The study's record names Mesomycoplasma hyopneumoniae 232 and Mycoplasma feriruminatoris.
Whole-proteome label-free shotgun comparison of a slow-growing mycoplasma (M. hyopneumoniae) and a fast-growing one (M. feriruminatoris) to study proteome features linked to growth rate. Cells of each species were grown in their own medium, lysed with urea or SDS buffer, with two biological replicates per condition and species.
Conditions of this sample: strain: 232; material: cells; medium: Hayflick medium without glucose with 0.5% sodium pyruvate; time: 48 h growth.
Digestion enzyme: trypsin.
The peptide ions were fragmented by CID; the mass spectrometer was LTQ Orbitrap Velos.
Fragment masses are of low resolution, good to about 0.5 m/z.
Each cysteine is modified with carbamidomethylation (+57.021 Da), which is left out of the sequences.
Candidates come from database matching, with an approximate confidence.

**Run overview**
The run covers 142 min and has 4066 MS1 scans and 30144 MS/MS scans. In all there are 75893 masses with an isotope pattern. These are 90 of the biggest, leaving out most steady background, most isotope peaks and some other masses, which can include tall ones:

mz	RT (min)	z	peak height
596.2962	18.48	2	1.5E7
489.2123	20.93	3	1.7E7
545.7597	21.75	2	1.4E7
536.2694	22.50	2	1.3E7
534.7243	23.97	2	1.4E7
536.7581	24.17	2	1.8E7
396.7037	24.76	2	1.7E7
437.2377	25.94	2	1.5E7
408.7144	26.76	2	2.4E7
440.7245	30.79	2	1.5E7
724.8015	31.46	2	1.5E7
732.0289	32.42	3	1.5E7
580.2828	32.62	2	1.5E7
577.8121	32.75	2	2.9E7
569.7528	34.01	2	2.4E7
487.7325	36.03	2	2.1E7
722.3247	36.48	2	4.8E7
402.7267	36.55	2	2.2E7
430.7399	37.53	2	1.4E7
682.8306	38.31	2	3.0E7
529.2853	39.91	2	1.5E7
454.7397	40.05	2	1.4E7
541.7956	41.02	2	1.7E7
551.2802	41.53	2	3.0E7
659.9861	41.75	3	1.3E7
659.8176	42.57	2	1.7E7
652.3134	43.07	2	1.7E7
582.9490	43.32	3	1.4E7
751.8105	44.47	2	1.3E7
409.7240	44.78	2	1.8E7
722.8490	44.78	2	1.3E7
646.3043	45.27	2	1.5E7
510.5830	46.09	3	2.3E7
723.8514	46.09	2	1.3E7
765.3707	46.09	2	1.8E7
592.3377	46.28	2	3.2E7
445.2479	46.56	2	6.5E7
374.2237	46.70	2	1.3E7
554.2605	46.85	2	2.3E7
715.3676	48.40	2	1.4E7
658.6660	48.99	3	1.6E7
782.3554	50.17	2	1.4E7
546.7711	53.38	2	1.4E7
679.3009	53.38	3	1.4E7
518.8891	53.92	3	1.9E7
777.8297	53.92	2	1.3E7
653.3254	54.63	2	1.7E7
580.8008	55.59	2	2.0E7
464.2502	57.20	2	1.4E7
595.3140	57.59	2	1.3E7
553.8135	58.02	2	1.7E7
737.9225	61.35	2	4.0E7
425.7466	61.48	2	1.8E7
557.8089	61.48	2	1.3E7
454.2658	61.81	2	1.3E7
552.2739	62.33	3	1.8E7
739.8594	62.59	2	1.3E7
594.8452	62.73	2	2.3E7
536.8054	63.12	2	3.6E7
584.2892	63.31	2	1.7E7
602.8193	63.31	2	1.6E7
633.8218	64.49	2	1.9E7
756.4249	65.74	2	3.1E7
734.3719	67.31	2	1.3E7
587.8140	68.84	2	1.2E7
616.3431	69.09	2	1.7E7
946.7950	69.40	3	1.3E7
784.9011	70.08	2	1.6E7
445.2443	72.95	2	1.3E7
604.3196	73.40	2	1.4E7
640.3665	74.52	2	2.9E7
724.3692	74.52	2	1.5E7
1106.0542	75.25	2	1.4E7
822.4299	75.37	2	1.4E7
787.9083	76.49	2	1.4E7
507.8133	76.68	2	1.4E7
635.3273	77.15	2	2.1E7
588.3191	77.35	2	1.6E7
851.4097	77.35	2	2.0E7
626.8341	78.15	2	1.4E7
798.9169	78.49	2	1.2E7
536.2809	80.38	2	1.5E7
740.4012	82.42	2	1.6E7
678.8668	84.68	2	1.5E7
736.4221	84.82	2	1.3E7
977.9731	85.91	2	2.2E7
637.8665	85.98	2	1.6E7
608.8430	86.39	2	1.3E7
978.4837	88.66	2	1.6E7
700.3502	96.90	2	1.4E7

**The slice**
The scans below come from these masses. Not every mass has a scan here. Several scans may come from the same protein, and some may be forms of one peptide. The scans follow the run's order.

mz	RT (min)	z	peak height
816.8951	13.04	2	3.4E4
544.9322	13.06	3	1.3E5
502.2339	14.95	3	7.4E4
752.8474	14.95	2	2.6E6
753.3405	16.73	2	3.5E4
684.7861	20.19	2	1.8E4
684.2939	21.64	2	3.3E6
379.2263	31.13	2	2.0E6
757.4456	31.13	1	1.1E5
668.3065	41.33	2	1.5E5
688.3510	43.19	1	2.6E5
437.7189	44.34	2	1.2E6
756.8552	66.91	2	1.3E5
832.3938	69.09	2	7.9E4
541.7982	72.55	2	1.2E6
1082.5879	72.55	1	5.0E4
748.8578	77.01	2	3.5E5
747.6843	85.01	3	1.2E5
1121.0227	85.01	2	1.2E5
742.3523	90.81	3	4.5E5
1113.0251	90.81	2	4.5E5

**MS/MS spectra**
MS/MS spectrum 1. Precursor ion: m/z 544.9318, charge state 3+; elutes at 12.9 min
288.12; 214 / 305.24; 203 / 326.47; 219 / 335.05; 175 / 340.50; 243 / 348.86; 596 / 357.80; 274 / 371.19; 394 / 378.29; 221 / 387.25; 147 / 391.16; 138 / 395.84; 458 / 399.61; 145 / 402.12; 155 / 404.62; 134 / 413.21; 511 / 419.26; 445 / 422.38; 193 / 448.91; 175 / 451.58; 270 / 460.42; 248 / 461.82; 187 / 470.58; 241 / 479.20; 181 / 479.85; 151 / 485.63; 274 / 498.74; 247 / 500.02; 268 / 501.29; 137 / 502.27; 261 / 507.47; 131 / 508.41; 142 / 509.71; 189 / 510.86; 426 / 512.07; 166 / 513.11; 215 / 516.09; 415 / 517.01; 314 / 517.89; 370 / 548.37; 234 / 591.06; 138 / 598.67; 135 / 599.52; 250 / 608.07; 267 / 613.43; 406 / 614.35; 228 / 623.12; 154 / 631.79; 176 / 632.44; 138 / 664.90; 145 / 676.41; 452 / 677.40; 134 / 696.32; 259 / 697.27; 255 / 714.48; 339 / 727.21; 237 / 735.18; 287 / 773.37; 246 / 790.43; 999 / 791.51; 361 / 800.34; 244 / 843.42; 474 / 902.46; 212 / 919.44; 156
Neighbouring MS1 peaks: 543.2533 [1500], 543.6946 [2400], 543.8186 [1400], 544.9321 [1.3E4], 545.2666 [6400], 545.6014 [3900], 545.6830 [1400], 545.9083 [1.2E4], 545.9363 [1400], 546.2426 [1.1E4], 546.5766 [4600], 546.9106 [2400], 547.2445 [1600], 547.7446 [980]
Matched peaks: 305.24 -> y3 +SAK | 419.26 -> y4 +N | 548.37 -> y5 +E | 676.41 -> y6 +Q | 790.43 -> y7 +N | 395.84 -> y7^2 | 919.44 -> y8 +E | 460.42 -> y8^2 | 510.86 -> y9^2 +T | 631.79 -> y11^2 +NQ | 371.19 -> b3 +KIE | 613.43 -> b5 +NQ | 714.48 -> b6 +T | 357.80 -> b6^2 | 843.42 -> b7 +E | 422.38 -> b7^2 | 479.20 -> b8^2 +N | 608.07 -> b10^2 +QE | 664.90 -> b11^2 +N | 677.40 -> y6 13C | 791.51 -> y7 13C
Best match: KIENQTENQENSAK
Conf.: 0.99
Other contenders: -
From: Large ribosomal subunit protein uL23 (rplW, Q601L3, Mesomycoplasma hyopneumoniae)

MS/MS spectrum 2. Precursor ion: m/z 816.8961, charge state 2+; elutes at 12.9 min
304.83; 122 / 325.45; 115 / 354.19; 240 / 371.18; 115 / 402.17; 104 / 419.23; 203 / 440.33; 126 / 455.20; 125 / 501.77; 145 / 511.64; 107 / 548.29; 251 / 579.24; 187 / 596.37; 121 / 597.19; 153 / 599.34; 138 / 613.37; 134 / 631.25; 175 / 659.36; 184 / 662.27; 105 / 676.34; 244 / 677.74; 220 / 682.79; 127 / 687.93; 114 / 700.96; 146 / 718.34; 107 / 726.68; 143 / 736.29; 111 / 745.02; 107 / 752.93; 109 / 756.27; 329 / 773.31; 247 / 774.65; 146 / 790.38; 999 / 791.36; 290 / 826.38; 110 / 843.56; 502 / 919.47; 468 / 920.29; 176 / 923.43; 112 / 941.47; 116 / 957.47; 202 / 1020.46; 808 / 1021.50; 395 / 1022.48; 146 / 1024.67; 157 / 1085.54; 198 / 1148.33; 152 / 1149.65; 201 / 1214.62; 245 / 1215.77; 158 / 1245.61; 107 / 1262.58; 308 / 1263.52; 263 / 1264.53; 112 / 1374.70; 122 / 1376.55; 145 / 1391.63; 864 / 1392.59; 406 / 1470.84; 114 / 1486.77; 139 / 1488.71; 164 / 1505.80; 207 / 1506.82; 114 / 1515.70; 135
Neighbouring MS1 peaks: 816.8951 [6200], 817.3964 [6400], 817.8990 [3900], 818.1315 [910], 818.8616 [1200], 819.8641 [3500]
The same neutral mass as scan 1, at another charge and at about the same time. The peaks in common include scan 1's b3, b5, b7, y4, y5, y6, y7 and y8.
Matched peaks: 419.23 -> y4 | 548.29 -> y5 +E | 676.34 -> y6 +Q | 790.38 -> y7 +N | 919.47 -> y8 +E | 1020.46 -> y9 +T | 1262.58 -> y11 +NQ | 1391.63 -> y12 +E | 752.93 -> y13^2 +I | 371.18 -> b3 +KIE | 613.37 -> b5 +NQ | 843.56 -> b7 +TE | 957.47 -> b8 +N | 1085.54 -> b9 +Q | 1214.62 -> b10 +E | 1486.77 -> b13 +NSA | 402.17 -> y4-17 | 659.36 -> y6-17 | 354.19 -> b3-17 | 596.37 -> b5-17 | 826.38 -> b7-17 | 791.36 -> y7 13C | 920.29 -> y8 13C | 1021.50 -> y9 13C | 1215.77 -> b10 13C | 1263.52 -> y11 13C | 1392.59 -> y12 13C
Best match: KIENQTENQENSAK
Conf.: 0.99
Other contenders: -
From: Large ribosomal subunit protein uL23 (rplW, Q601L3, Mesomycoplasma hyopneumoniae)

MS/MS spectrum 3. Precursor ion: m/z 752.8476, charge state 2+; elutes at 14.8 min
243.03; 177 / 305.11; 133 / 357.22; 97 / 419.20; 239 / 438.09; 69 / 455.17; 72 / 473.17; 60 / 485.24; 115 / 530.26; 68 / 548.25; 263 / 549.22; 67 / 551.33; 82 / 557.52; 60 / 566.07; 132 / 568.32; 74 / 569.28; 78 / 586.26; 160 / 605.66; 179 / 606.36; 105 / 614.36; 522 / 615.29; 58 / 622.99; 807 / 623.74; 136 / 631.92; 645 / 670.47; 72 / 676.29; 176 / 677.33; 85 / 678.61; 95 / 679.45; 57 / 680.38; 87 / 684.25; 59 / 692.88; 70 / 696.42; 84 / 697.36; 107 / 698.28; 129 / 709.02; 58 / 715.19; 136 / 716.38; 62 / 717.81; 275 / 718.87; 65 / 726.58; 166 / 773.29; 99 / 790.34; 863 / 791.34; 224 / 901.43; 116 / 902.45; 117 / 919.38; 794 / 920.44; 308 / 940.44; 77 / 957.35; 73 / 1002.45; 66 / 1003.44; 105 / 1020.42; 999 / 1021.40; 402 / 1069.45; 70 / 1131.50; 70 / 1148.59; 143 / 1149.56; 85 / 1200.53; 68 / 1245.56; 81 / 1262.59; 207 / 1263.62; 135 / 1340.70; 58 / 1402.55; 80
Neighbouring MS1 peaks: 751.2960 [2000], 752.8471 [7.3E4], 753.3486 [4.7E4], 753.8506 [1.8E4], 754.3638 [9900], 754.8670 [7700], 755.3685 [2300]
Compared with scan 1, this peptide measures about 128.09 Da lighter. Recurring here: scan 1's y3, y4, y5, y6, y7, y8 and y11^2. Shifted by that mass: that scan's b3 to 243.03 (b2 here), b5 to 485.24 (b4 here), b6 to 586.26 (b5 here), b7 to 715.19 (b6 here).
Matched peaks: 305.11 -> y3 +SAK | 419.20 -> y4 +N | 548.25 -> y5 +E | 676.29 -> y6 +Q | 790.34 -> y7 +N | 919.38 -> y8 +E | 1020.42 -> y9 +T | 1148.59 -> y10 +Q | 1262.59 -> y11 +N | 631.92 -> y11^2 | 696.42 -> y12^2 +E | 243.03 -> b2 +IE | 357.22 -> b3 +N | 485.24 -> b4 +Q | 586.26 -> b5 +T | 715.19 -> b6 +E | 957.35 -> b8 +NQ | 1200.53 -> b10 +EN | 530.26 -> y5-18 | 773.29 -> y7-17 | 901.43 -> y8-18 | 902.45 -> y8-17 | 1002.45 -> y9-18 | 1003.44 -> y9-17 | 1131.50 -> y10-17 | 1245.56 -> y11-17 | 622.99 -> y11-18^2 | 568.32 -> b5-18 | 569.28 -> b5-17 | 697.36 -> b6-18 | 698.28 -> b6-17 | 940.44 -> b8-17 | 1069.45 -> b9-17 | 549.22 -> y5 13C | 677.33 -> y6 13C | 716.38 -> b6 13C | 791.34 -> y7 13C | 920.44 -> y8 13C | 1021.40 -> y9 13C | 1149.56 -> y10 13C | 1263.62 -> y11 13C
Best match: IENQTENQENSAK
Conf.: 0.99
Other contenders: -
From: Large ribosomal subunit protein uL23 (rplW, Q601L3, Mesomycoplasma hyopneumoniae)

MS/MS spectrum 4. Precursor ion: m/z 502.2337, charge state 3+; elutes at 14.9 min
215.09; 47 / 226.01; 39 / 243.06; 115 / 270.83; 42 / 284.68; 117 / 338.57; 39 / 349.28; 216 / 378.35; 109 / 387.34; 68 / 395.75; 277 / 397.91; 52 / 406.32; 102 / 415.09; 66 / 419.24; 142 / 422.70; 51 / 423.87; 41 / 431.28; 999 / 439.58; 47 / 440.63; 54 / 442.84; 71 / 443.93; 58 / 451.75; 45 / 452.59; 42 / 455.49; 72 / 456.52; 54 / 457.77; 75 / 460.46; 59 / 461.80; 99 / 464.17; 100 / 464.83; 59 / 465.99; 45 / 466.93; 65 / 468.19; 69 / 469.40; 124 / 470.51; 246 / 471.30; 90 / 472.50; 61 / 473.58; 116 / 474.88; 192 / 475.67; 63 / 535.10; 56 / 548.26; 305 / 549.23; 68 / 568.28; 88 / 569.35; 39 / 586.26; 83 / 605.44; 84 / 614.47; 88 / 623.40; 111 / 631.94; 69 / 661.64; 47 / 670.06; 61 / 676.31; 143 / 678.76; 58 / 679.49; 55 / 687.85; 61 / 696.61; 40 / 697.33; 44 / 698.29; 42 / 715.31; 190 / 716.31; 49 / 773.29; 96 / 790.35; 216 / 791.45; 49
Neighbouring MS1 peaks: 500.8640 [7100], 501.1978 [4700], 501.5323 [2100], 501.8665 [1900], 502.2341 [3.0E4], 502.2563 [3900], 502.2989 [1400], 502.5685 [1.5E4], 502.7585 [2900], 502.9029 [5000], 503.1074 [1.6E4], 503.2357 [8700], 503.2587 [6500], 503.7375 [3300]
The same neutral mass as scan 3, in a different charge state and at about the same time. Shared peaks include that scan's b2, b5, b6, y4, y5, y6, y7 and y11^2.
Matched peaks: 419.24 -> y4 | 548.26 -> y5 +E | 676.31 -> y6 +Q | 790.35 -> y7 +N | 395.75 -> y7^2 | 631.94 -> y11^2 | 243.06 -> b2 +IE | 586.26 -> b5 +NQT | 715.31 -> b6 +E | 773.29 -> y7-17 | 468.19 -> b4-17 | 568.28 -> b5-18 | 697.33 -> b6-18 | 349.28 -> b6-18^2 | 406.32 -> b7-18^2 | 215.09 -> a2 | 549.23 -> y5 13C | 569.35 -> b5-18 13C | 716.31 -> b6 13C | 791.45 -> y7 13C
Best match: IENQTENQENSAK
Conf.: 0.99
Other contenders: -
From: Large ribosomal subunit protein uL23 (rplW, Q601L3, Mesomycoplasma hyopneumoniae)

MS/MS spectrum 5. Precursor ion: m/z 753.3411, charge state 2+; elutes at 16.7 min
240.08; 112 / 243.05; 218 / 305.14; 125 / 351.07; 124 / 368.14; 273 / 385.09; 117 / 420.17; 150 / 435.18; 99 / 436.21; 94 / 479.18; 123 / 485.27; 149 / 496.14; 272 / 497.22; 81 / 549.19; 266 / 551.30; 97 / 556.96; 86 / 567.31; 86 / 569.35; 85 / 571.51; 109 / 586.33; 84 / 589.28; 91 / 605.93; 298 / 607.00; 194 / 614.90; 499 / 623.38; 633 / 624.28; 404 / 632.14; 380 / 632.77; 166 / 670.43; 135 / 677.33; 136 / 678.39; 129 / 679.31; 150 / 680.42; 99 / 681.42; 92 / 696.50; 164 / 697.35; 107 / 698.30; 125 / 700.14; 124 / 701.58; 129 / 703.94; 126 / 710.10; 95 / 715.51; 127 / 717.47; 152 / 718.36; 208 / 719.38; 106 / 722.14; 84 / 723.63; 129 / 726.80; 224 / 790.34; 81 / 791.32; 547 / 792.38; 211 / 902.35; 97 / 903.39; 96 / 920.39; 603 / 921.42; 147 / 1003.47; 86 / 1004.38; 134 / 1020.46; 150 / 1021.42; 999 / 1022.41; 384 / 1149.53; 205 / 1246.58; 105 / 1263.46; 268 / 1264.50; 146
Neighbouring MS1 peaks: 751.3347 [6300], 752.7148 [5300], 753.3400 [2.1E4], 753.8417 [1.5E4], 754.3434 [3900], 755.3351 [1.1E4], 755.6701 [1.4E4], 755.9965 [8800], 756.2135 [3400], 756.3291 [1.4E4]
Against scan 3, this peptide measures about 0.99 Da heavier. Recurring here: that scan's b2, b4, b5, y3 and y11^2.
Matched peaks: 305.14 -> y3 +SAK | 420.17 -> y4 +N(deam) | 549.19 -> y5 +E | 677.33 -> y6 +Q | 791.32 -> y7 +N | 920.39 -> y8 +E | 1021.42 -> y9 +T | 1149.53 -> y10 +Q | 1263.46 -> y11 +N | 632.14 -> y11^2 | 243.05 -> b2 +IE | 485.27 -> b4 +NQ | 586.33 -> b5 +T | 902.35 -> y8-18 | 1004.38 -> y9-17 | 623.38 -> y11-18^2 | 698.30 -> b6-17 | 792.38 -> y7 13C | 921.42 -> y8 13C | 1022.41 -> y9 13C | 1264.50 -> y11 13C
Best match: IENQTENQEN(deam)SAK
Conf.: 0.98
Other contenders: -
From: Large ribosomal subunit protein uL23 (rplW, Q601L3, Mesomycoplasma hyopneumoniae)

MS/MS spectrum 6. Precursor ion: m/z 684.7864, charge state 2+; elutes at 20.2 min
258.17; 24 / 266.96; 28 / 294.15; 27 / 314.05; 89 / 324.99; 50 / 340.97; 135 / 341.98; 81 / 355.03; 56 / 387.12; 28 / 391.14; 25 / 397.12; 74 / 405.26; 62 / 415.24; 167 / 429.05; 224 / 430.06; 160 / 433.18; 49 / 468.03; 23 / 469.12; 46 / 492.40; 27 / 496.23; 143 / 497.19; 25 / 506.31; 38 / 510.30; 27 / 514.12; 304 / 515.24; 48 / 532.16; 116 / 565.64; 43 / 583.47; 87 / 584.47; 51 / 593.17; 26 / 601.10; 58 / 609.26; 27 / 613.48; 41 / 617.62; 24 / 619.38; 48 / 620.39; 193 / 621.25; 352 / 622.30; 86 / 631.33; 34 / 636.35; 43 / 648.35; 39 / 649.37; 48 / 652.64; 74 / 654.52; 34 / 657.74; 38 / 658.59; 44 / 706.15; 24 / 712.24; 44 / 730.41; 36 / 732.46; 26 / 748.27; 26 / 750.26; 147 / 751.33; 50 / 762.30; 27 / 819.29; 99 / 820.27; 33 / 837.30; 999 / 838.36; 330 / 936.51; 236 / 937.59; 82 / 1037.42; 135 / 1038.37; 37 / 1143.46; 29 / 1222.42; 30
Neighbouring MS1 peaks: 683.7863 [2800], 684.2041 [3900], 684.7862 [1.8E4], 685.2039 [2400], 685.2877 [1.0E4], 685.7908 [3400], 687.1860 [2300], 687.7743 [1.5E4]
Matched peaks: 506.31 -> y4 | 621.25 -> y5 +N(deam) | 750.26 -> y6 +E | 837.30 -> y7 +S | 936.51 -> y8 +V | 1037.42 -> y9 +T | 433.18 -> b4 | 532.16 -> b5 +V | 748.27 -> b7 +SE | 1222.42 -> b11 | 258.17 -> y2-18 | 387.12 -> y3-18 | 819.29 -> y7-18 | 314.05 -> b3-18 | 415.24 -> b4-18 | 514.12 -> b5-18 | 515.24 -> b5-18 13C | 622.30 -> y5 13C | 751.33 -> y6 13C | 838.36 -> y7 13C | 937.59 -> y8 13C | 1038.37 -> y9 13C
Best match: DSETVSEN(deam)TEEK
Conf.: 0.98
Other contenders: -
From: Large ribosomal subunit protein uL23 (rplW, Q601L3, Mesomycoplasma hyopneumoniae)

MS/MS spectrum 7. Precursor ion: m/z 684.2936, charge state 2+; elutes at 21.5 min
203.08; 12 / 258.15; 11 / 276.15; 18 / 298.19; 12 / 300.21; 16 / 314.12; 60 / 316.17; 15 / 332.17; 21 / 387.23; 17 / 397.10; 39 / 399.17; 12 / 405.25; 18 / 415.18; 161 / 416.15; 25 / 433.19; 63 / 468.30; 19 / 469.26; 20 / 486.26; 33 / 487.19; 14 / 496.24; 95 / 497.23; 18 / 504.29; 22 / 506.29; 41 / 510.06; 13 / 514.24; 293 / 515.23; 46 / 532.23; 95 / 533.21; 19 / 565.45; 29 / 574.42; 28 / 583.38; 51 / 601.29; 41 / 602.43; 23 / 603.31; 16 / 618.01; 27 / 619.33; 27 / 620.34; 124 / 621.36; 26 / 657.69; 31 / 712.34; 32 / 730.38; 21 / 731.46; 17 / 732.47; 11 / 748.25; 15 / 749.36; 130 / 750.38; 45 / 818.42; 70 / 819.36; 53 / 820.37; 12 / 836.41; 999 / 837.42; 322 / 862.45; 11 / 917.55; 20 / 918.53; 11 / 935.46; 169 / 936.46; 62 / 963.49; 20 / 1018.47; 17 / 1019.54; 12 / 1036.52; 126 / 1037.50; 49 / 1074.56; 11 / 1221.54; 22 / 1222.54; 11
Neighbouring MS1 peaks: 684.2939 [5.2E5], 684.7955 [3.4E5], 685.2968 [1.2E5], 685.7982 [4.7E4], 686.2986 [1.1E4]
Compared with scan 6, the neutral mass is about 0.99 Da lighter. Shared peaks include scan 6's b4, b5 and y4.
Matched peaks: 276.15 -> y2 +EK | 506.29 -> y4 +TE | 620.34 -> y5 +N | 749.36 -> y6 +E | 836.41 -> y7 +S | 935.46 -> y8 +V | 1036.52 -> y9 +T | 583.38 -> y10^2 +E | 332.17 -> b3 +DSE | 433.19 -> b4 +T | 532.23 -> b5 +V | 619.33 -> b6 +S | 1221.54 -> b11 | 818.42 -> y7-18 | 917.55 -> y8-18 | 574.42 -> y10-18^2 | 314.12 -> b3-18 | 415.18 -> b4-18 | 514.24 -> b5-18 | 601.29 -> b6-18 | 730.38 -> b7-18 | 504.29 -> a5 | 533.21 -> b5 13C | 621.36 -> y5 13C | 750.38 -> y6 13C | 837.42 -> y7 13C | 936.46 -> y8 13C | 1037.50 -> y9 13C | 1222.54 -> b11 13C
Best match: DSETVSENTEEK
Conf.: 0.99
Other contenders: -
From: Large ribosomal subunit protein uL23 (rplW, Q601L3, Mesomycoplasma hyopneumoniae)

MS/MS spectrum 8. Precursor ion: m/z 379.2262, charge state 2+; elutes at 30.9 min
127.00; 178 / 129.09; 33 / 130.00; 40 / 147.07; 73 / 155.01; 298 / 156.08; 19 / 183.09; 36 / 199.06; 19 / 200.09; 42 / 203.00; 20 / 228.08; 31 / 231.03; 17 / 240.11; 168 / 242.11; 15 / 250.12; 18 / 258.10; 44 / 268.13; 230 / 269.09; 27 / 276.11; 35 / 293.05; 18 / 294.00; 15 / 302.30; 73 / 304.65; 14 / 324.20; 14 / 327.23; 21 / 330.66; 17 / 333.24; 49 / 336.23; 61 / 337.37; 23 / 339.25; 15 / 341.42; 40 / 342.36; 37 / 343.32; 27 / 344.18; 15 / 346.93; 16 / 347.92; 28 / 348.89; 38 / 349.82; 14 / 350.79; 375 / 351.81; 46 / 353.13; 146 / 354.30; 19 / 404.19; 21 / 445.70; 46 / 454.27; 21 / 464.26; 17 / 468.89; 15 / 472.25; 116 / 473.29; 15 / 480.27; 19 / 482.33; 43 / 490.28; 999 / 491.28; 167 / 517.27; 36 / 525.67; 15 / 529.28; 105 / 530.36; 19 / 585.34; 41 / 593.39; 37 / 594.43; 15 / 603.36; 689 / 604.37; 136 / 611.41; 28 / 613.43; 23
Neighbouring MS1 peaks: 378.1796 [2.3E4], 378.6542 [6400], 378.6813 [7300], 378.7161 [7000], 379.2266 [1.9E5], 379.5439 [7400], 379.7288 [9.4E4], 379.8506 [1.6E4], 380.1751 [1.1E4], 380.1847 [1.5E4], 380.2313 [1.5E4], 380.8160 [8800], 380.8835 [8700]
Matched peaks: 147.07 -> y1 +K | 276.11 -> y2 +E | 490.28 -> y4 +LT | 603.36 -> y5 +I | 350.79 -> y6^2 +P | 155.01 -> b2 +GP | 268.13 -> b3 +I | 482.33 -> b5 +LT | 611.41 -> b6 +E | 129.09 -> y1-18 | 258.10 -> y2-18 | 472.25 -> y4-18 | 585.34 -> y5-18 | 593.39 -> b6-18 | 127.00 -> a2 | 240.11 -> a3 | 454.27 -> a5 | 473.29 -> y4-18 13C | 491.28 -> y4 13C | 594.43 -> b6-18 13C | 604.37 -> y5 13C
Best match: GPILTEK
Conf.: 0.99
Other contenders: -
From: Large ribosomal subunit protein uL23 (rplW, Q601L3, Mesomycoplasma hyopneumoniae)

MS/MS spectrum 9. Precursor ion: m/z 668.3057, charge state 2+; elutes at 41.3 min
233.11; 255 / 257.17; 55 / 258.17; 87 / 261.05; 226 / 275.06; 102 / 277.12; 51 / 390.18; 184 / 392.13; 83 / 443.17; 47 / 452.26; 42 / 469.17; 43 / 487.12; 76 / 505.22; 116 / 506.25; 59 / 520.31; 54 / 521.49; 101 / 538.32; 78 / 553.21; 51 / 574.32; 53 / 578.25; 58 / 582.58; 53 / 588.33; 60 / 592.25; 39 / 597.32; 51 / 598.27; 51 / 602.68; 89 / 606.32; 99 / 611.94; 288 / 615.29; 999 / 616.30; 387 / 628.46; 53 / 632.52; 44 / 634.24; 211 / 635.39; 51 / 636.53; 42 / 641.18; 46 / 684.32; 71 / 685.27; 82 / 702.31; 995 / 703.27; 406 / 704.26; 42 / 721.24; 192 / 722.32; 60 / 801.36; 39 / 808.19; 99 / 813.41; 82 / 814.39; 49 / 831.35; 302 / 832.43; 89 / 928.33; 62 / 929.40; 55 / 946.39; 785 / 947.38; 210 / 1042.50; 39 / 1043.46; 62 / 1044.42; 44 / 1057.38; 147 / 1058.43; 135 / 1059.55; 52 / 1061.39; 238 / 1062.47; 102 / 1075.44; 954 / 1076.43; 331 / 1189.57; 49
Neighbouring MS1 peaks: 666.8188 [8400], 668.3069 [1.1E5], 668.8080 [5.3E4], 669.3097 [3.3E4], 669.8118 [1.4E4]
Matched peaks: 275.06 -> y2 +QK | 615.29 -> y5 +PQD | 702.31 -> y6 +S | 831.35 -> y7 +E | 946.39 -> y8 +D | 1075.44 -> y9 +E | 538.32 -> y9^2 | 611.94 -> y10^2 +F | 261.05 -> b2 +LF | 505.22 -> b4 +ED | 634.24 -> b5 +E | 721.24 -> b6 +S | 1061.39 -> b9 +PQD | 1189.57 -> b10 +Q | 257.17 -> y2-18 | 258.17 -> y2-17 | 597.32 -> y5-18 | 598.27 -> y5-17 | 684.32 -> y6-18 | 685.27 -> y6-17 | 813.41 -> y7-18 | 1057.38 -> y9-18 | 487.12 -> b4-18 | 1043.46 -> b9-18 | 233.11 -> a2 | 390.18 -> y3 or b3 | 616.30 -> y5 13C | 635.39 -> b5 13C | 703.27 -> y6 13C | 722.32 -> b6 13C | 832.43 -> y7 13C | 947.38 -> y8 13C | 1062.47 -> b9 13C | 1076.43 -> y9 13C
Best match: LFEDESPQDQK
Conf.: 0.99
Other contenders: -
From: Large ribosomal subunit protein uL23 (rplW, Q601L3, Mesomycoplasma hyopneumoniae)

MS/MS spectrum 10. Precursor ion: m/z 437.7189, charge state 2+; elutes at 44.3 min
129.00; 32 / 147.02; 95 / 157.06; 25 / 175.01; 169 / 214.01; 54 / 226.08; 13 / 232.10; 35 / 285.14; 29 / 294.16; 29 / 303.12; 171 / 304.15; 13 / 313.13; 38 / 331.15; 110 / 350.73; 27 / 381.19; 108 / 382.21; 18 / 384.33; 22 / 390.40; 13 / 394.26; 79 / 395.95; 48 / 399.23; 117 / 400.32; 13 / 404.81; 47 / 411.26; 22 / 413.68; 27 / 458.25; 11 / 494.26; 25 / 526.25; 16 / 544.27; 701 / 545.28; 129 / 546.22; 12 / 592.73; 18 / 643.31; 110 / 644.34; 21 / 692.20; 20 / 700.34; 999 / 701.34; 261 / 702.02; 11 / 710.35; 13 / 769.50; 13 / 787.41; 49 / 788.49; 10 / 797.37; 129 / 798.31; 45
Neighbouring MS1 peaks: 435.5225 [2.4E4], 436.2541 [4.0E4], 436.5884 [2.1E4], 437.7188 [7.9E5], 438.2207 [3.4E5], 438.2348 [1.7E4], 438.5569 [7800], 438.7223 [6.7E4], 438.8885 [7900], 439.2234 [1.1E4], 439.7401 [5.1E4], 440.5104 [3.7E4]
Matched peaks: 294.16 -> y2 +FK | 381.19 -> y3 +S | 544.27 -> y4 +Y | 643.31 -> y5 +V | 700.34 -> y6 +G | 350.73 -> y6^2 | 787.41 -> y7 +S | 394.26 -> y7^2 | 175.01 -> b2 +SS | 232.10 -> b3 +G | 331.15 -> b4 +V | 494.26 -> b5 +Y | 129.00 -> y1-18 | 157.06 -> b2-18 | 214.01 -> b3-18 | 313.13 -> b4-18 | 303.12 -> a4 | 147.02 -> a2 or y1 | 382.21 -> y3 13C | 545.28 -> y4 13C | 644.34 -> y5 13C | 701.34 -> y6 13C | 788.49 -> y7 13C
Best match: SSGVYSFK
Conf.: 0.99
Other contenders: -
From: Large ribosomal subunit protein uL23 (rplW, Q601L3, Mesomycoplasma hyopneumoniae)

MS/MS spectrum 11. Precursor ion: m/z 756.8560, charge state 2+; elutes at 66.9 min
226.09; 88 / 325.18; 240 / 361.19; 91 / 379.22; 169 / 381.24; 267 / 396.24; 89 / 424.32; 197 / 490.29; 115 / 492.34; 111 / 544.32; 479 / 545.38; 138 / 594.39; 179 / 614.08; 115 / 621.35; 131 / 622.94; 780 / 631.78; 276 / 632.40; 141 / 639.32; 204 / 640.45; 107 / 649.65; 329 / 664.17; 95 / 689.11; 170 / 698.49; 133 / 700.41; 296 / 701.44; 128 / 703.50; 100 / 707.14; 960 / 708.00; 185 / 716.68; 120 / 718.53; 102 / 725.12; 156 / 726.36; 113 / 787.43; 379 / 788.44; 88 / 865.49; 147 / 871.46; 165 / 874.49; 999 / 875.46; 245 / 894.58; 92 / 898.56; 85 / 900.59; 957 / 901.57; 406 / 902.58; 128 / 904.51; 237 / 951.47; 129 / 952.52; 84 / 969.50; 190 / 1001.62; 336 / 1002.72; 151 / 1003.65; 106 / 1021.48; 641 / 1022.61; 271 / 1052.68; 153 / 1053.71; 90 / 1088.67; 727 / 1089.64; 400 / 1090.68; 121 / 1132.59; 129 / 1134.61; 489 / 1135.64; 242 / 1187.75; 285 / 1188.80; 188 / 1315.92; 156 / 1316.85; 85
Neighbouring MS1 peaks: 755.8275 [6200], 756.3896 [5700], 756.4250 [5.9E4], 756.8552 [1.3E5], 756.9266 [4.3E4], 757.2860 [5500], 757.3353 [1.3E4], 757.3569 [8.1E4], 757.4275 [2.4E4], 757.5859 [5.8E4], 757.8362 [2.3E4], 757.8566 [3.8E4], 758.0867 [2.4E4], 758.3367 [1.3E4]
Relative to scan 10, the neutral mass is about 638.27 Da heavier. Shared peaks include that scan's y3, y4, y6 and y7. Moved by the same mass: that scan's b4 to 969.50 (b9 here), b5 to 1132.59 (b10 here).
Matched peaks: 381.24 -> y3 +SFK | 544.32 -> y4 +Y | 700.41 -> y6 +GV | 787.43 -> y7 +S | 874.49 -> y8 +S | 1021.48 -> y9 +M(ox) | 1134.61 -> y10 +L | 379.22 -> b3 +SYQ | 492.34 -> b4 +L | 639.32 -> b5 +M(ox) | 969.50 -> b9 | 1132.59 -> b10 +Y | 622.94 -> y11-18^2 | 361.19 -> b3-18 | 621.35 -> b5-18 | 951.47 -> b9-18 | 545.38 -> y4 13C | 640.45 -> b5 13C | 701.44 -> y6 13C | 788.44 -> y7 13C | 875.46 -> y8 13C | 952.52 -> b9-18 13C | 1022.61 -> y9 13C | 1135.64 -> y10 13C
Best match: SYQLM(ox)SSGVYSFK
Conf.: 0.99
Other contenders: -
From: Large ribosomal subunit protein uL23 (rplW, Q601L3, Mesomycoplasma hyopneumoniae)

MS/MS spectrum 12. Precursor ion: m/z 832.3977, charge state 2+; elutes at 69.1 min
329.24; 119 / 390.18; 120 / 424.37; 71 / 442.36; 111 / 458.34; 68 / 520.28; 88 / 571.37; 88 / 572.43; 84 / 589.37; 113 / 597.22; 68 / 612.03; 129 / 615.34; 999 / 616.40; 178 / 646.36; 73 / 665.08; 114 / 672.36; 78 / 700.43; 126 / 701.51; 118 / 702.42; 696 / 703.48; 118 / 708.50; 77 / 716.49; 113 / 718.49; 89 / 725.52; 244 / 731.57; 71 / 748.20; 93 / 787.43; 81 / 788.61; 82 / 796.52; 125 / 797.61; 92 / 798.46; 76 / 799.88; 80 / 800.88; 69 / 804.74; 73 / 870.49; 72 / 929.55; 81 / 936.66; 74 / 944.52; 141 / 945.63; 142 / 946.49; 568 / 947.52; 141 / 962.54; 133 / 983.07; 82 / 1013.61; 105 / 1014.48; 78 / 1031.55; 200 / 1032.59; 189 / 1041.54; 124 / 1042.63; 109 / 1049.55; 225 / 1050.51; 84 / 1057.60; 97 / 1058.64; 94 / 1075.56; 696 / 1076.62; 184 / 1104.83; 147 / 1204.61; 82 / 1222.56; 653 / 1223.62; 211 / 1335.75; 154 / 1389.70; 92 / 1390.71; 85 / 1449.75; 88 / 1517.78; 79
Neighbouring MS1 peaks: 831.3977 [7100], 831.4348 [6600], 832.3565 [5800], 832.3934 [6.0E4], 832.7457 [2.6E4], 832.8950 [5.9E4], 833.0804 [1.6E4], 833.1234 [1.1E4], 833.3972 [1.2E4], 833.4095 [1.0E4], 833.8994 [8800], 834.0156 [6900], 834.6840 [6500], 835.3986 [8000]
Against scan 9, the neutral mass is about 328.18 Da heavier. Shared peaks include that scan's y5, y6, y8, y9 and y10^2. Moved by the same mass: scan 9's b2 to 589.37 (b5 here), b5 to 962.54 (b8 here), b6 to 1049.55 (b9 here), b9 to 1389.70 (b12 here), b10 to 1517.78 (b13 here).
Matched peaks: 390.18 -> y3 +DQK | 615.34 -> y5 +PQ | 702.42 -> y6 +S | 946.49 -> y8 +DE | 1075.56 -> y9 +E | 1222.56 -> y10 +F | 612.03 -> y10^2 | 1335.75 -> y11 +L | 1449.75 -> y12 +N | 725.52 -> y12^2 | 329.24 -> b3 +TIN | 442.36 -> b4 +L | 589.37 -> b5 +F | 718.49 -> b6 +E | 962.54 -> b8 +DE | 1049.55 -> b9 +S | 1389.70 -> b12 +PQD | 1517.78 -> b13 +Q | 597.22 -> y5-18 | 1204.61 -> y10-18 | 716.49 -> y12-18^2 | 424.37 -> b4-18 | 571.37 -> b5-18 | 700.43 -> b6-18 | 944.52 -> b8-18 | 1031.55 -> b9-18 | 616.40 -> y5 13C | 703.48 -> y6 13C | 947.52 -> y8 13C | 1050.51 -> b9 13C | 1076.62 -> y9 13C | 1223.62 -> y10 13C | 1390.71 -> b12 13C
Best match: TINLFEDESPQDQK
Conf.: 0.99
Other contenders: -
From: Large ribosomal subunit protein uL23 (rplW, Q601L3, Mesomycoplasma hyopneumoniae)

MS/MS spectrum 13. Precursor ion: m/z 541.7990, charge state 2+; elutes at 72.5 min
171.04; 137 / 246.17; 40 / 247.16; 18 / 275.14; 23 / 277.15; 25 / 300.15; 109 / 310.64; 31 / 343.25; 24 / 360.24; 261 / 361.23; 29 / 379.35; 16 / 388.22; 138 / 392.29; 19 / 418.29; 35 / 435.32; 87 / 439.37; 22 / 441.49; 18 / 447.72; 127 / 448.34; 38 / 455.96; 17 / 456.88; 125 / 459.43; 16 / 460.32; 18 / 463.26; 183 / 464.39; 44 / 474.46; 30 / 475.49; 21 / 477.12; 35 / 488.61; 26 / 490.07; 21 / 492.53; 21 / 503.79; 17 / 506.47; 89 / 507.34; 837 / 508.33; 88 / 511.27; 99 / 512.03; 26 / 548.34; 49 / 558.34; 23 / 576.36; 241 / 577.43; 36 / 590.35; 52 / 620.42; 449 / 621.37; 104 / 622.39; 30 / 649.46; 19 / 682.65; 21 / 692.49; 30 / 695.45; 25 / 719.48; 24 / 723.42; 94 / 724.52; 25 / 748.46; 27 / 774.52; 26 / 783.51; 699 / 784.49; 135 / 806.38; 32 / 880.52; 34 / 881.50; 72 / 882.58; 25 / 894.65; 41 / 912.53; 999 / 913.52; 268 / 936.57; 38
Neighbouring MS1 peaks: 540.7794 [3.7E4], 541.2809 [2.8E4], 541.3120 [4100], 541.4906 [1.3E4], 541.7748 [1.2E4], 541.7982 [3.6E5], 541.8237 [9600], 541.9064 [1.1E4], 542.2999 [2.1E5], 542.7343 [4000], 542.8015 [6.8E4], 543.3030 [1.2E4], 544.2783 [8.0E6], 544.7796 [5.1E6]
Matched peaks: 246.17 -> y2 +VK | 360.24 -> y3 +N | 507.34 -> y4 +F | 620.42 -> y5 +I | 783.51 -> y6 +Y | 912.53 -> y7 +E | 456.88 -> y7^2 | 506.47 -> y8^2 +V | 171.04 -> b2 +AV | 300.15 -> b3 +E | 463.26 -> b4 +Y | 576.36 -> b5 +I | 723.42 -> b6 +F | 936.57 -> b8 +NV | 343.25 -> y3-17 | 558.34 -> b5-18 | 548.34 -> a5 | 695.45 -> a6 | 361.23 -> y3 13C | 464.39 -> b4 13C | 508.33 -> y4 13C | 577.43 -> b5 13C | 621.37 -> y5 13C | 724.52 -> b6 13C | 784.49 -> y6 13C | 913.52 -> y7 13C
Best match: AVEYIFNVK
Conf.: 0.99
Other contenders: -
From: Large ribosomal subunit protein uL23 (rplW, Q601L3, Mesomycoplasma hyopneumoniae)

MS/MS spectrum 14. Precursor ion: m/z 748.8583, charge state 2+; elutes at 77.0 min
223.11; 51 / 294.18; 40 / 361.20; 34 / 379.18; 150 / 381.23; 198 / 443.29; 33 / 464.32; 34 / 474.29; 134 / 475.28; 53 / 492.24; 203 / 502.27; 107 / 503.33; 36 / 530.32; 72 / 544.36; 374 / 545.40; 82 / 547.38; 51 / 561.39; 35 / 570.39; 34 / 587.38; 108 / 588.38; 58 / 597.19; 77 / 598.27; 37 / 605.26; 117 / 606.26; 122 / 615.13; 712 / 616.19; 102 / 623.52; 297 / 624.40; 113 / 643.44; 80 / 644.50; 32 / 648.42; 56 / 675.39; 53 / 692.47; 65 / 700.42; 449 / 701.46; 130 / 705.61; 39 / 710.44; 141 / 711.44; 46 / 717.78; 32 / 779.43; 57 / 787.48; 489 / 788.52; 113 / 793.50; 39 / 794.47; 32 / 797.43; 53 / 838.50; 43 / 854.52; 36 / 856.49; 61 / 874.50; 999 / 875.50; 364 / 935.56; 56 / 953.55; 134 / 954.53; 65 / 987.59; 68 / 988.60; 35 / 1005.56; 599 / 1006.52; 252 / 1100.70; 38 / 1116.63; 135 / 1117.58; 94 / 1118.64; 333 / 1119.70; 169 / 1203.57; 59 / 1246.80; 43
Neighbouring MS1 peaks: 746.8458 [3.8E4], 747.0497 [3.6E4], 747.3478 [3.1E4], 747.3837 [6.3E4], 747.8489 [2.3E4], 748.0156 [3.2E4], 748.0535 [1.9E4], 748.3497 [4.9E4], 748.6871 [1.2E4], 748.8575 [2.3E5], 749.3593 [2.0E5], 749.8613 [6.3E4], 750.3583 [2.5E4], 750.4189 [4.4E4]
Relative to scan 11, the neutral mass is about 16.00 Da lighter. Recurring here: that scan's b3, b4, y3, y4, y6, y7 and y8. Shifted by that mass: that scan's b5 to 623.52, b9 to 953.55, b10 to 1116.63, y9 to 1005.56, y10 to 1118.64.
Matched peaks: 294.18 -> y2 +FK | 381.23 -> y3 +S | 544.36 -> y4 +Y | 643.44 -> y5 +V | 700.42 -> y6 +G | 787.48 -> y7 +S | 874.50 -> y8 +S | 1005.56 -> y9 +M | 1118.64 -> y10 +L | 1246.80 -> y11 +Q | 705.61 -> y12^2 +Y | 379.18 -> b3 +SYQ | 492.24 -> b4 +L | 623.52 -> b5 +M | 710.44 -> b6 +S | 797.43 -> b7 +S | 854.52 -> b8 +G | 953.55 -> b9 +V | 1116.63 -> b10 +Y | 1203.57 -> b11 +S | 856.49 -> y8-18 | 987.59 -> y9-18 | 1100.70 -> y10-18 | 615.13 -> y11-18^2 | 361.20 -> b3-18 | 474.29 -> b4-18 | 605.26 -> b5-18 | 606.26 -> b5-17 | 692.47 -> b6-18 | 779.43 -> b7-18 | 935.56 -> b9-18 | 223.11 -> a2 | 464.32 -> a4 | 545.40 -> y4 13C | 624.40 -> b5 13C | 644.50 -> y5 13C | 701.46 -> y6 13C | 711.44 -> b6 13C | 788.52 -> y7 13C | 875.50 -> y8 13C | 954.53 -> b9 13C | 1006.52 -> y9 13C | 1117.58 -> b10 13C | 1119.70 -> y10 13C
Best match: SYQLMSSGVYSFK
Conf.: 0.99
Other contenders: -
From: Large ribosomal subunit protein uL23 (rplW, Q601L3, Mesomycoplasma hyopneumoniae)

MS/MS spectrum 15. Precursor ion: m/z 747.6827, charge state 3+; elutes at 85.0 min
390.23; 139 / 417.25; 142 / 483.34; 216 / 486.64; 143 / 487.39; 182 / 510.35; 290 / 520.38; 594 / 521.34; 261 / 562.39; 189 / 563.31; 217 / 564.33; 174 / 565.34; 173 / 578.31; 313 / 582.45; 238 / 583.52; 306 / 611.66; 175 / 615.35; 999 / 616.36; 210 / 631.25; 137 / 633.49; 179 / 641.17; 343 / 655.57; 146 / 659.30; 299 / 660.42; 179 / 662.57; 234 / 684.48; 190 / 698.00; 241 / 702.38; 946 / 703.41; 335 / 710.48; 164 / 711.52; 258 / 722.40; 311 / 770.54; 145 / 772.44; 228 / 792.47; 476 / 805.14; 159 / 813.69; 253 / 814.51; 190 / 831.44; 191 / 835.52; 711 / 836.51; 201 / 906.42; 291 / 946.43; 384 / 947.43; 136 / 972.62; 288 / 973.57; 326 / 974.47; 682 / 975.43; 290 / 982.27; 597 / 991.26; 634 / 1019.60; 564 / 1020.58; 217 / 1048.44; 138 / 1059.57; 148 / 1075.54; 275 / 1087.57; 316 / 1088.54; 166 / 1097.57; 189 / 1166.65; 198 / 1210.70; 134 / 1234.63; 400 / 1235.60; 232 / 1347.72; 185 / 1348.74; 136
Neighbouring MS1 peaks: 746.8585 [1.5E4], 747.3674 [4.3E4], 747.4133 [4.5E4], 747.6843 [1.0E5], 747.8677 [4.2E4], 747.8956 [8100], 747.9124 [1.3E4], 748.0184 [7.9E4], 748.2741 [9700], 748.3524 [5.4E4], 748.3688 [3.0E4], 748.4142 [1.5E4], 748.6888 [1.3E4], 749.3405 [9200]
Relative to scan 12, the neutral mass is about 577.25 Da heavier. The peaks in common include scan 12's y3, y5, y6, y8, y9 and y10^2. Moved by the same mass: scan 12's b3 to 906.42 (b8 here), b4 to 1019.60 (b9 here), b5 to 1166.65 (b10 here).
Matched peaks: 390.23 -> y3 +DQK | 615.35 -> y5 +PQ | 702.38 -> y6 +S | 831.44 -> y7 +E | 946.43 -> y8 +D | 1075.54 -> y9 +E | 611.66 -> y10^2 +F | 991.26 -> y17^2 | 578.31 -> b5 | 792.47 -> b7 +TI | 906.42 -> b8 +N | 1019.60 -> b9 +L | 510.35 -> b9^2 | 1166.65 -> b10 +F | 770.54 -> b13^2 +EDE | 805.14 -> b14-18^2 | 616.36 -> y5 13C | 703.41 -> y6 13C | 947.43 -> y8 13C | 1020.58 -> b9 13C
Best match: LM(ox)PGYTINLFEDESPQDQK
Conf.: 0.98
Other contenders: -
From: Large ribosomal subunit protein uL23 (rplW, Q601L3, Mesomycoplasma hyopneumoniae)

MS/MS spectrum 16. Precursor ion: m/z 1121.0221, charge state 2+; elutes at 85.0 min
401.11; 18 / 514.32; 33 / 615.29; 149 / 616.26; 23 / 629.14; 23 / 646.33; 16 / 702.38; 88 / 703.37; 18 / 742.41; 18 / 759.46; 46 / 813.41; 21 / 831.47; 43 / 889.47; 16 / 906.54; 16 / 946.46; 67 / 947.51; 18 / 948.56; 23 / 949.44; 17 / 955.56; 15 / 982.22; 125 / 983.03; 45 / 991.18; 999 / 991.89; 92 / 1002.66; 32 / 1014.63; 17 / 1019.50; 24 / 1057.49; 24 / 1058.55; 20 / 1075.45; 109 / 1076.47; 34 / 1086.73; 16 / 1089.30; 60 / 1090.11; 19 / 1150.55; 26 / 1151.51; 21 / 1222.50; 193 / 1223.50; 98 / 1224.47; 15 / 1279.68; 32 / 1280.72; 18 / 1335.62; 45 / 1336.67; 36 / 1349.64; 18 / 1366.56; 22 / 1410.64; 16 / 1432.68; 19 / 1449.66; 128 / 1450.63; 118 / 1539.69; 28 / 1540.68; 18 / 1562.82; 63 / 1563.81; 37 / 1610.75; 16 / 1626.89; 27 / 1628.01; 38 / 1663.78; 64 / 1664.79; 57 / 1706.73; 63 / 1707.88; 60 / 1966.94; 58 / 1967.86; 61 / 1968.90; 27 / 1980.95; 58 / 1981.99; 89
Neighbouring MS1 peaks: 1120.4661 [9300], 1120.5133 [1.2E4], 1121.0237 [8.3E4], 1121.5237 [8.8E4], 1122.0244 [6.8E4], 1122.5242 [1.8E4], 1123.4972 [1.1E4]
Same neutral mass as scan 15, in a different charge state and at about the same time. Recurring here: scan 15's b9, y5, y6, y7, y8, y9 and y17^2.
Matched peaks: 615.29 -> y5 | 702.38 -> y6 +S | 831.47 -> y7 +E | 946.46 -> y8 +D | 1075.45 -> y9 +E | 1222.50 -> y10 +F | 1335.62 -> y11 +L | 1449.66 -> y12 +N | 1562.82 -> y13 +I | 1663.78 -> y14 +T | 1980.95 -> y17 +PGY | 991.18 -> y17^2 | 1019.50 -> b9 | 1410.64 -> b12 +FED | 1539.69 -> b13 +E | 1626.89 -> b14 +S | 1966.94 -> b17 +PQD | 813.41 -> y7-18 | 1057.49 -> y9-18 | 1432.68 -> y12-17 | 982.22 -> y17-18^2 | 889.47 -> b8-17 | 1002.66 -> b9-17 | 1706.73 -> b15-17 | 616.26 -> y5 13C | 703.37 -> y6 13C | 947.51 -> y8 13C | 1076.47 -> y9 13C | 1223.50 -> y10 13C | 1336.67 -> y11 13C | 1450.63 -> y12 13C | 1540.68 -> b13 13C | 1563.81 -> y13 13C | 1664.79 -> y14 13C | 1707.88 -> b15-17 13C | 1967.86 -> b17 13C
Best match: LM(ox)PGYTINLFEDESPQDQK
Conf.: 0.99
Other contenders: -
From: Large ribosomal subunit protein uL23 (rplW, Q601L3, Mesomycoplasma hyopneumoniae)

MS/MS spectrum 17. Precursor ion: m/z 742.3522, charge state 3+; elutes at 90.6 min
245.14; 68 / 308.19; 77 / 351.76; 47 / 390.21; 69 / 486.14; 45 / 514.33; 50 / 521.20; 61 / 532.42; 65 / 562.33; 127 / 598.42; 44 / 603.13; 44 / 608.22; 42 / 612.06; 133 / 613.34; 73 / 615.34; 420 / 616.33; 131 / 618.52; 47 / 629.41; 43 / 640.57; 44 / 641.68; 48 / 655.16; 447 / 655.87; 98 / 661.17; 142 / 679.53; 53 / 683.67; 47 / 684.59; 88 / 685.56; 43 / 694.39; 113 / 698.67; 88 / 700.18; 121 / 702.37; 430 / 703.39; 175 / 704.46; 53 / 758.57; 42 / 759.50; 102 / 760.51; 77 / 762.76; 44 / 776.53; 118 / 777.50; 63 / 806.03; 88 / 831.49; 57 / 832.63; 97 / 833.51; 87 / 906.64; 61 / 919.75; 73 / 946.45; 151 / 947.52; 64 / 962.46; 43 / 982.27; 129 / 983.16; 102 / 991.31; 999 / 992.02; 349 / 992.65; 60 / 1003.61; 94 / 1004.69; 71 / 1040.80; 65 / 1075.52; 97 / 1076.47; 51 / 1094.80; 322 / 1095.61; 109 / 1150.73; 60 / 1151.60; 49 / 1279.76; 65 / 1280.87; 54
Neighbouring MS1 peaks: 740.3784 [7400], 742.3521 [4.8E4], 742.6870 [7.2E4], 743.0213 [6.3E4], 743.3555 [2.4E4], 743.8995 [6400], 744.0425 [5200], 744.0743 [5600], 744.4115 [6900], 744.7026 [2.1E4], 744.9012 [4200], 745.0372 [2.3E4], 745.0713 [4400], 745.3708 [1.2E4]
Compared with scan 15, the neutral mass is about 15.99 Da lighter. Shared peaks include that scan's y3, y5, y6, y7, y8, y9, y10^2 and y17^2. Shifted by that mass: that scan's b5 to 562.33, b7 to 776.53, b9 to 1003.61, b10 to 1150.73.
Matched peaks: 390.21 -> y3 +DQK | 615.34 -> y5 +PQ | 308.19 -> y5^2 | 702.37 -> y6 +S | 351.76 -> y6^2 | 831.49 -> y7 +E | 946.45 -> y8 +D | 1075.52 -> y9 +E | 612.06 -> y10^2 +F | 832.63 -> y14^2 | 991.31 -> y17^2 +PGY | 245.14 -> b2 +LM | 562.33 -> b5 +PGY | 776.53 -> b7 +TI | 1003.61 -> b9 +NL | 1150.73 -> b10 +F | 1279.76 -> b11 +E | 640.57 -> b11^2 | 806.03 -> b14^2 +DES | 598.42 -> y5-17 | 616.33 -> y5 13C | 703.39 -> y6 13C | 777.50 -> b7 13C | 947.52 -> y8 13C | 1004.69 -> b9 13C | 1076.47 -> y9 13C | 1151.60 -> b10 13C | 1280.87 -> b11 13C
Best match: LMPGYTINLFEDESPQDQK
Conf.: 0.99
Other contenders: -
From: Large ribosomal subunit protein uL23 (rplW, Q601L3, Mesomycoplasma hyopneumoniae)

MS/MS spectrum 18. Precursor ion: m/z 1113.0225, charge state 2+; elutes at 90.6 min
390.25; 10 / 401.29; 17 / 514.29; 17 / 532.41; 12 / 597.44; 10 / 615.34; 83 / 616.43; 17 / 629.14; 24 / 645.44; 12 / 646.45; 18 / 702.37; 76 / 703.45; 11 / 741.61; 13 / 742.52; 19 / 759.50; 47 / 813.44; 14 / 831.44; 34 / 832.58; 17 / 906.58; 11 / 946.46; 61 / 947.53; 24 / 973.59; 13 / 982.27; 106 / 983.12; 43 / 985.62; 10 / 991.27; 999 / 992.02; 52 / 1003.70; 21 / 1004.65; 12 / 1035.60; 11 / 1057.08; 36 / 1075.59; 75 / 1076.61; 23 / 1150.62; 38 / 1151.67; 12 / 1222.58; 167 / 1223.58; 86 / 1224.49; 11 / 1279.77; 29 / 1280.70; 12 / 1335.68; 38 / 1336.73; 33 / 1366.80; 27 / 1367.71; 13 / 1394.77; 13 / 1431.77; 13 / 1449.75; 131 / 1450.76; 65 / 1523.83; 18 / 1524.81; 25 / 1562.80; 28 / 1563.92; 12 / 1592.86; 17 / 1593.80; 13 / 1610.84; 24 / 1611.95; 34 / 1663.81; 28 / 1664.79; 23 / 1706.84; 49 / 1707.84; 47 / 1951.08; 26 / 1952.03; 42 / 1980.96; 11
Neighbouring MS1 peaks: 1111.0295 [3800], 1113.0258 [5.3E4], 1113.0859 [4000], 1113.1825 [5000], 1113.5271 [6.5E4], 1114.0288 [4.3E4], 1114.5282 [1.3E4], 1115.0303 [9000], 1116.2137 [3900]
The same neutral mass as scan 17, in a different charge state and at about the same time. The peaks in common include that scan's b11, y3, y5, y6, y7, y8, y9 and y17^2.
Matched peaks: 390.25 -> y3 +DQK | 615.34 -> y5 +PQ | 702.37 -> y6 +S | 831.44 -> y7 +E | 946.46 -> y8 +D | 1075.59 -> y9 +E | 1222.58 -> y10 +F | 1335.68 -> y11 +L | 1449.75 -> y12 +N | 1562.80 -> y13 +I | 1663.81 -> y14 +T | 991.27 -> y17^2 +PGY | 1003.70 -> b9 | 1150.62 -> b10 +F | 1279.77 -> b11 +E | 1610.84 -> b14 +DES | 1707.84 -> b15 +P | 1951.08 -> b17 +QD | 982.27 -> y17-18^2 | 759.50 -> b7-17 | 1366.80 -> a12 | 616.43 -> y5 13C | 703.45 -> y6 13C | 832.58 -> y7 13C | 947.53 -> y8 13C | 1004.65 -> b9 13C | 1076.61 -> y9 13C | 1151.67 -> b10 13C | 1223.58 -> y10 13C | 1280.70 -> b11 13C | 1336.73 -> y11 13C | 1450.76 -> y12 13C | 1563.92 -> y13 13C | 1664.79 -> y14 13C
Best match: LMPGYTINLFEDESPQDQK
Conf.: 0.99
Other contenders: -
From: Large ribosomal subunit protein uL23 (rplW, Q601L3, Mesomycoplasma hyopneumoniae)

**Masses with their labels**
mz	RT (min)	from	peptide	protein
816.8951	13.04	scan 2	KIENQTENQENSAK	rplW
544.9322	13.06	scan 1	KIENQTENQENSAK	rplW
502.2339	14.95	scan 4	IENQTENQENSAK	rplW
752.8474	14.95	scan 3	IENQTENQENSAK	rplW
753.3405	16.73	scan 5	IENQTENQEN(deam)SAK	rplW
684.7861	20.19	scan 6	DSETVSEN(deam)TEEK	rplW
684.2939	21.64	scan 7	DSETVSENTEEK	rplW
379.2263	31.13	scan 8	GPILTEK	rplW
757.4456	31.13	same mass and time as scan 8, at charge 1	GPILTEK	rplW
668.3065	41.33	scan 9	LFEDESPQDQK	rplW
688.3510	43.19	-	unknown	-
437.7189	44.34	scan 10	SSGVYSFK	rplW
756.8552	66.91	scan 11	SYQLM(ox)SSGVYSFK	rplW
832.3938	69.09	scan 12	TINLFEDESPQDQK	rplW
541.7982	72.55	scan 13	AVEYIFNVK	rplW
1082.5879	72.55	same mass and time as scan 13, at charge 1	AVEYIFNVK	rplW
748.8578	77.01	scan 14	SYQLMSSGVYSFK	rplW
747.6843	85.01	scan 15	LM(ox)PGYTINLFEDESPQDQK	rplW
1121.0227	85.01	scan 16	LM(ox)PGYTINLFEDESPQDQK	rplW
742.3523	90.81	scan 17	LMPGYTINLFEDESPQDQK	rplW
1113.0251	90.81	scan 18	LMPGYTINLFEDESPQDQK	rplW

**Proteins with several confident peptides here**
- Scans 1, 2, 3, 4, 5, 6, 7, 8, 9, 10, 11, 12, 13, 14, 15, 16, 17 and 18: 10 peptides of Large ribosomal subunit protein uL23 (rplW, Q601L3, Mesomycoplasma hyopneumoniae). These scans cover residues 9-28, 41-49, 82-112 and 154-167 of its 167 residues.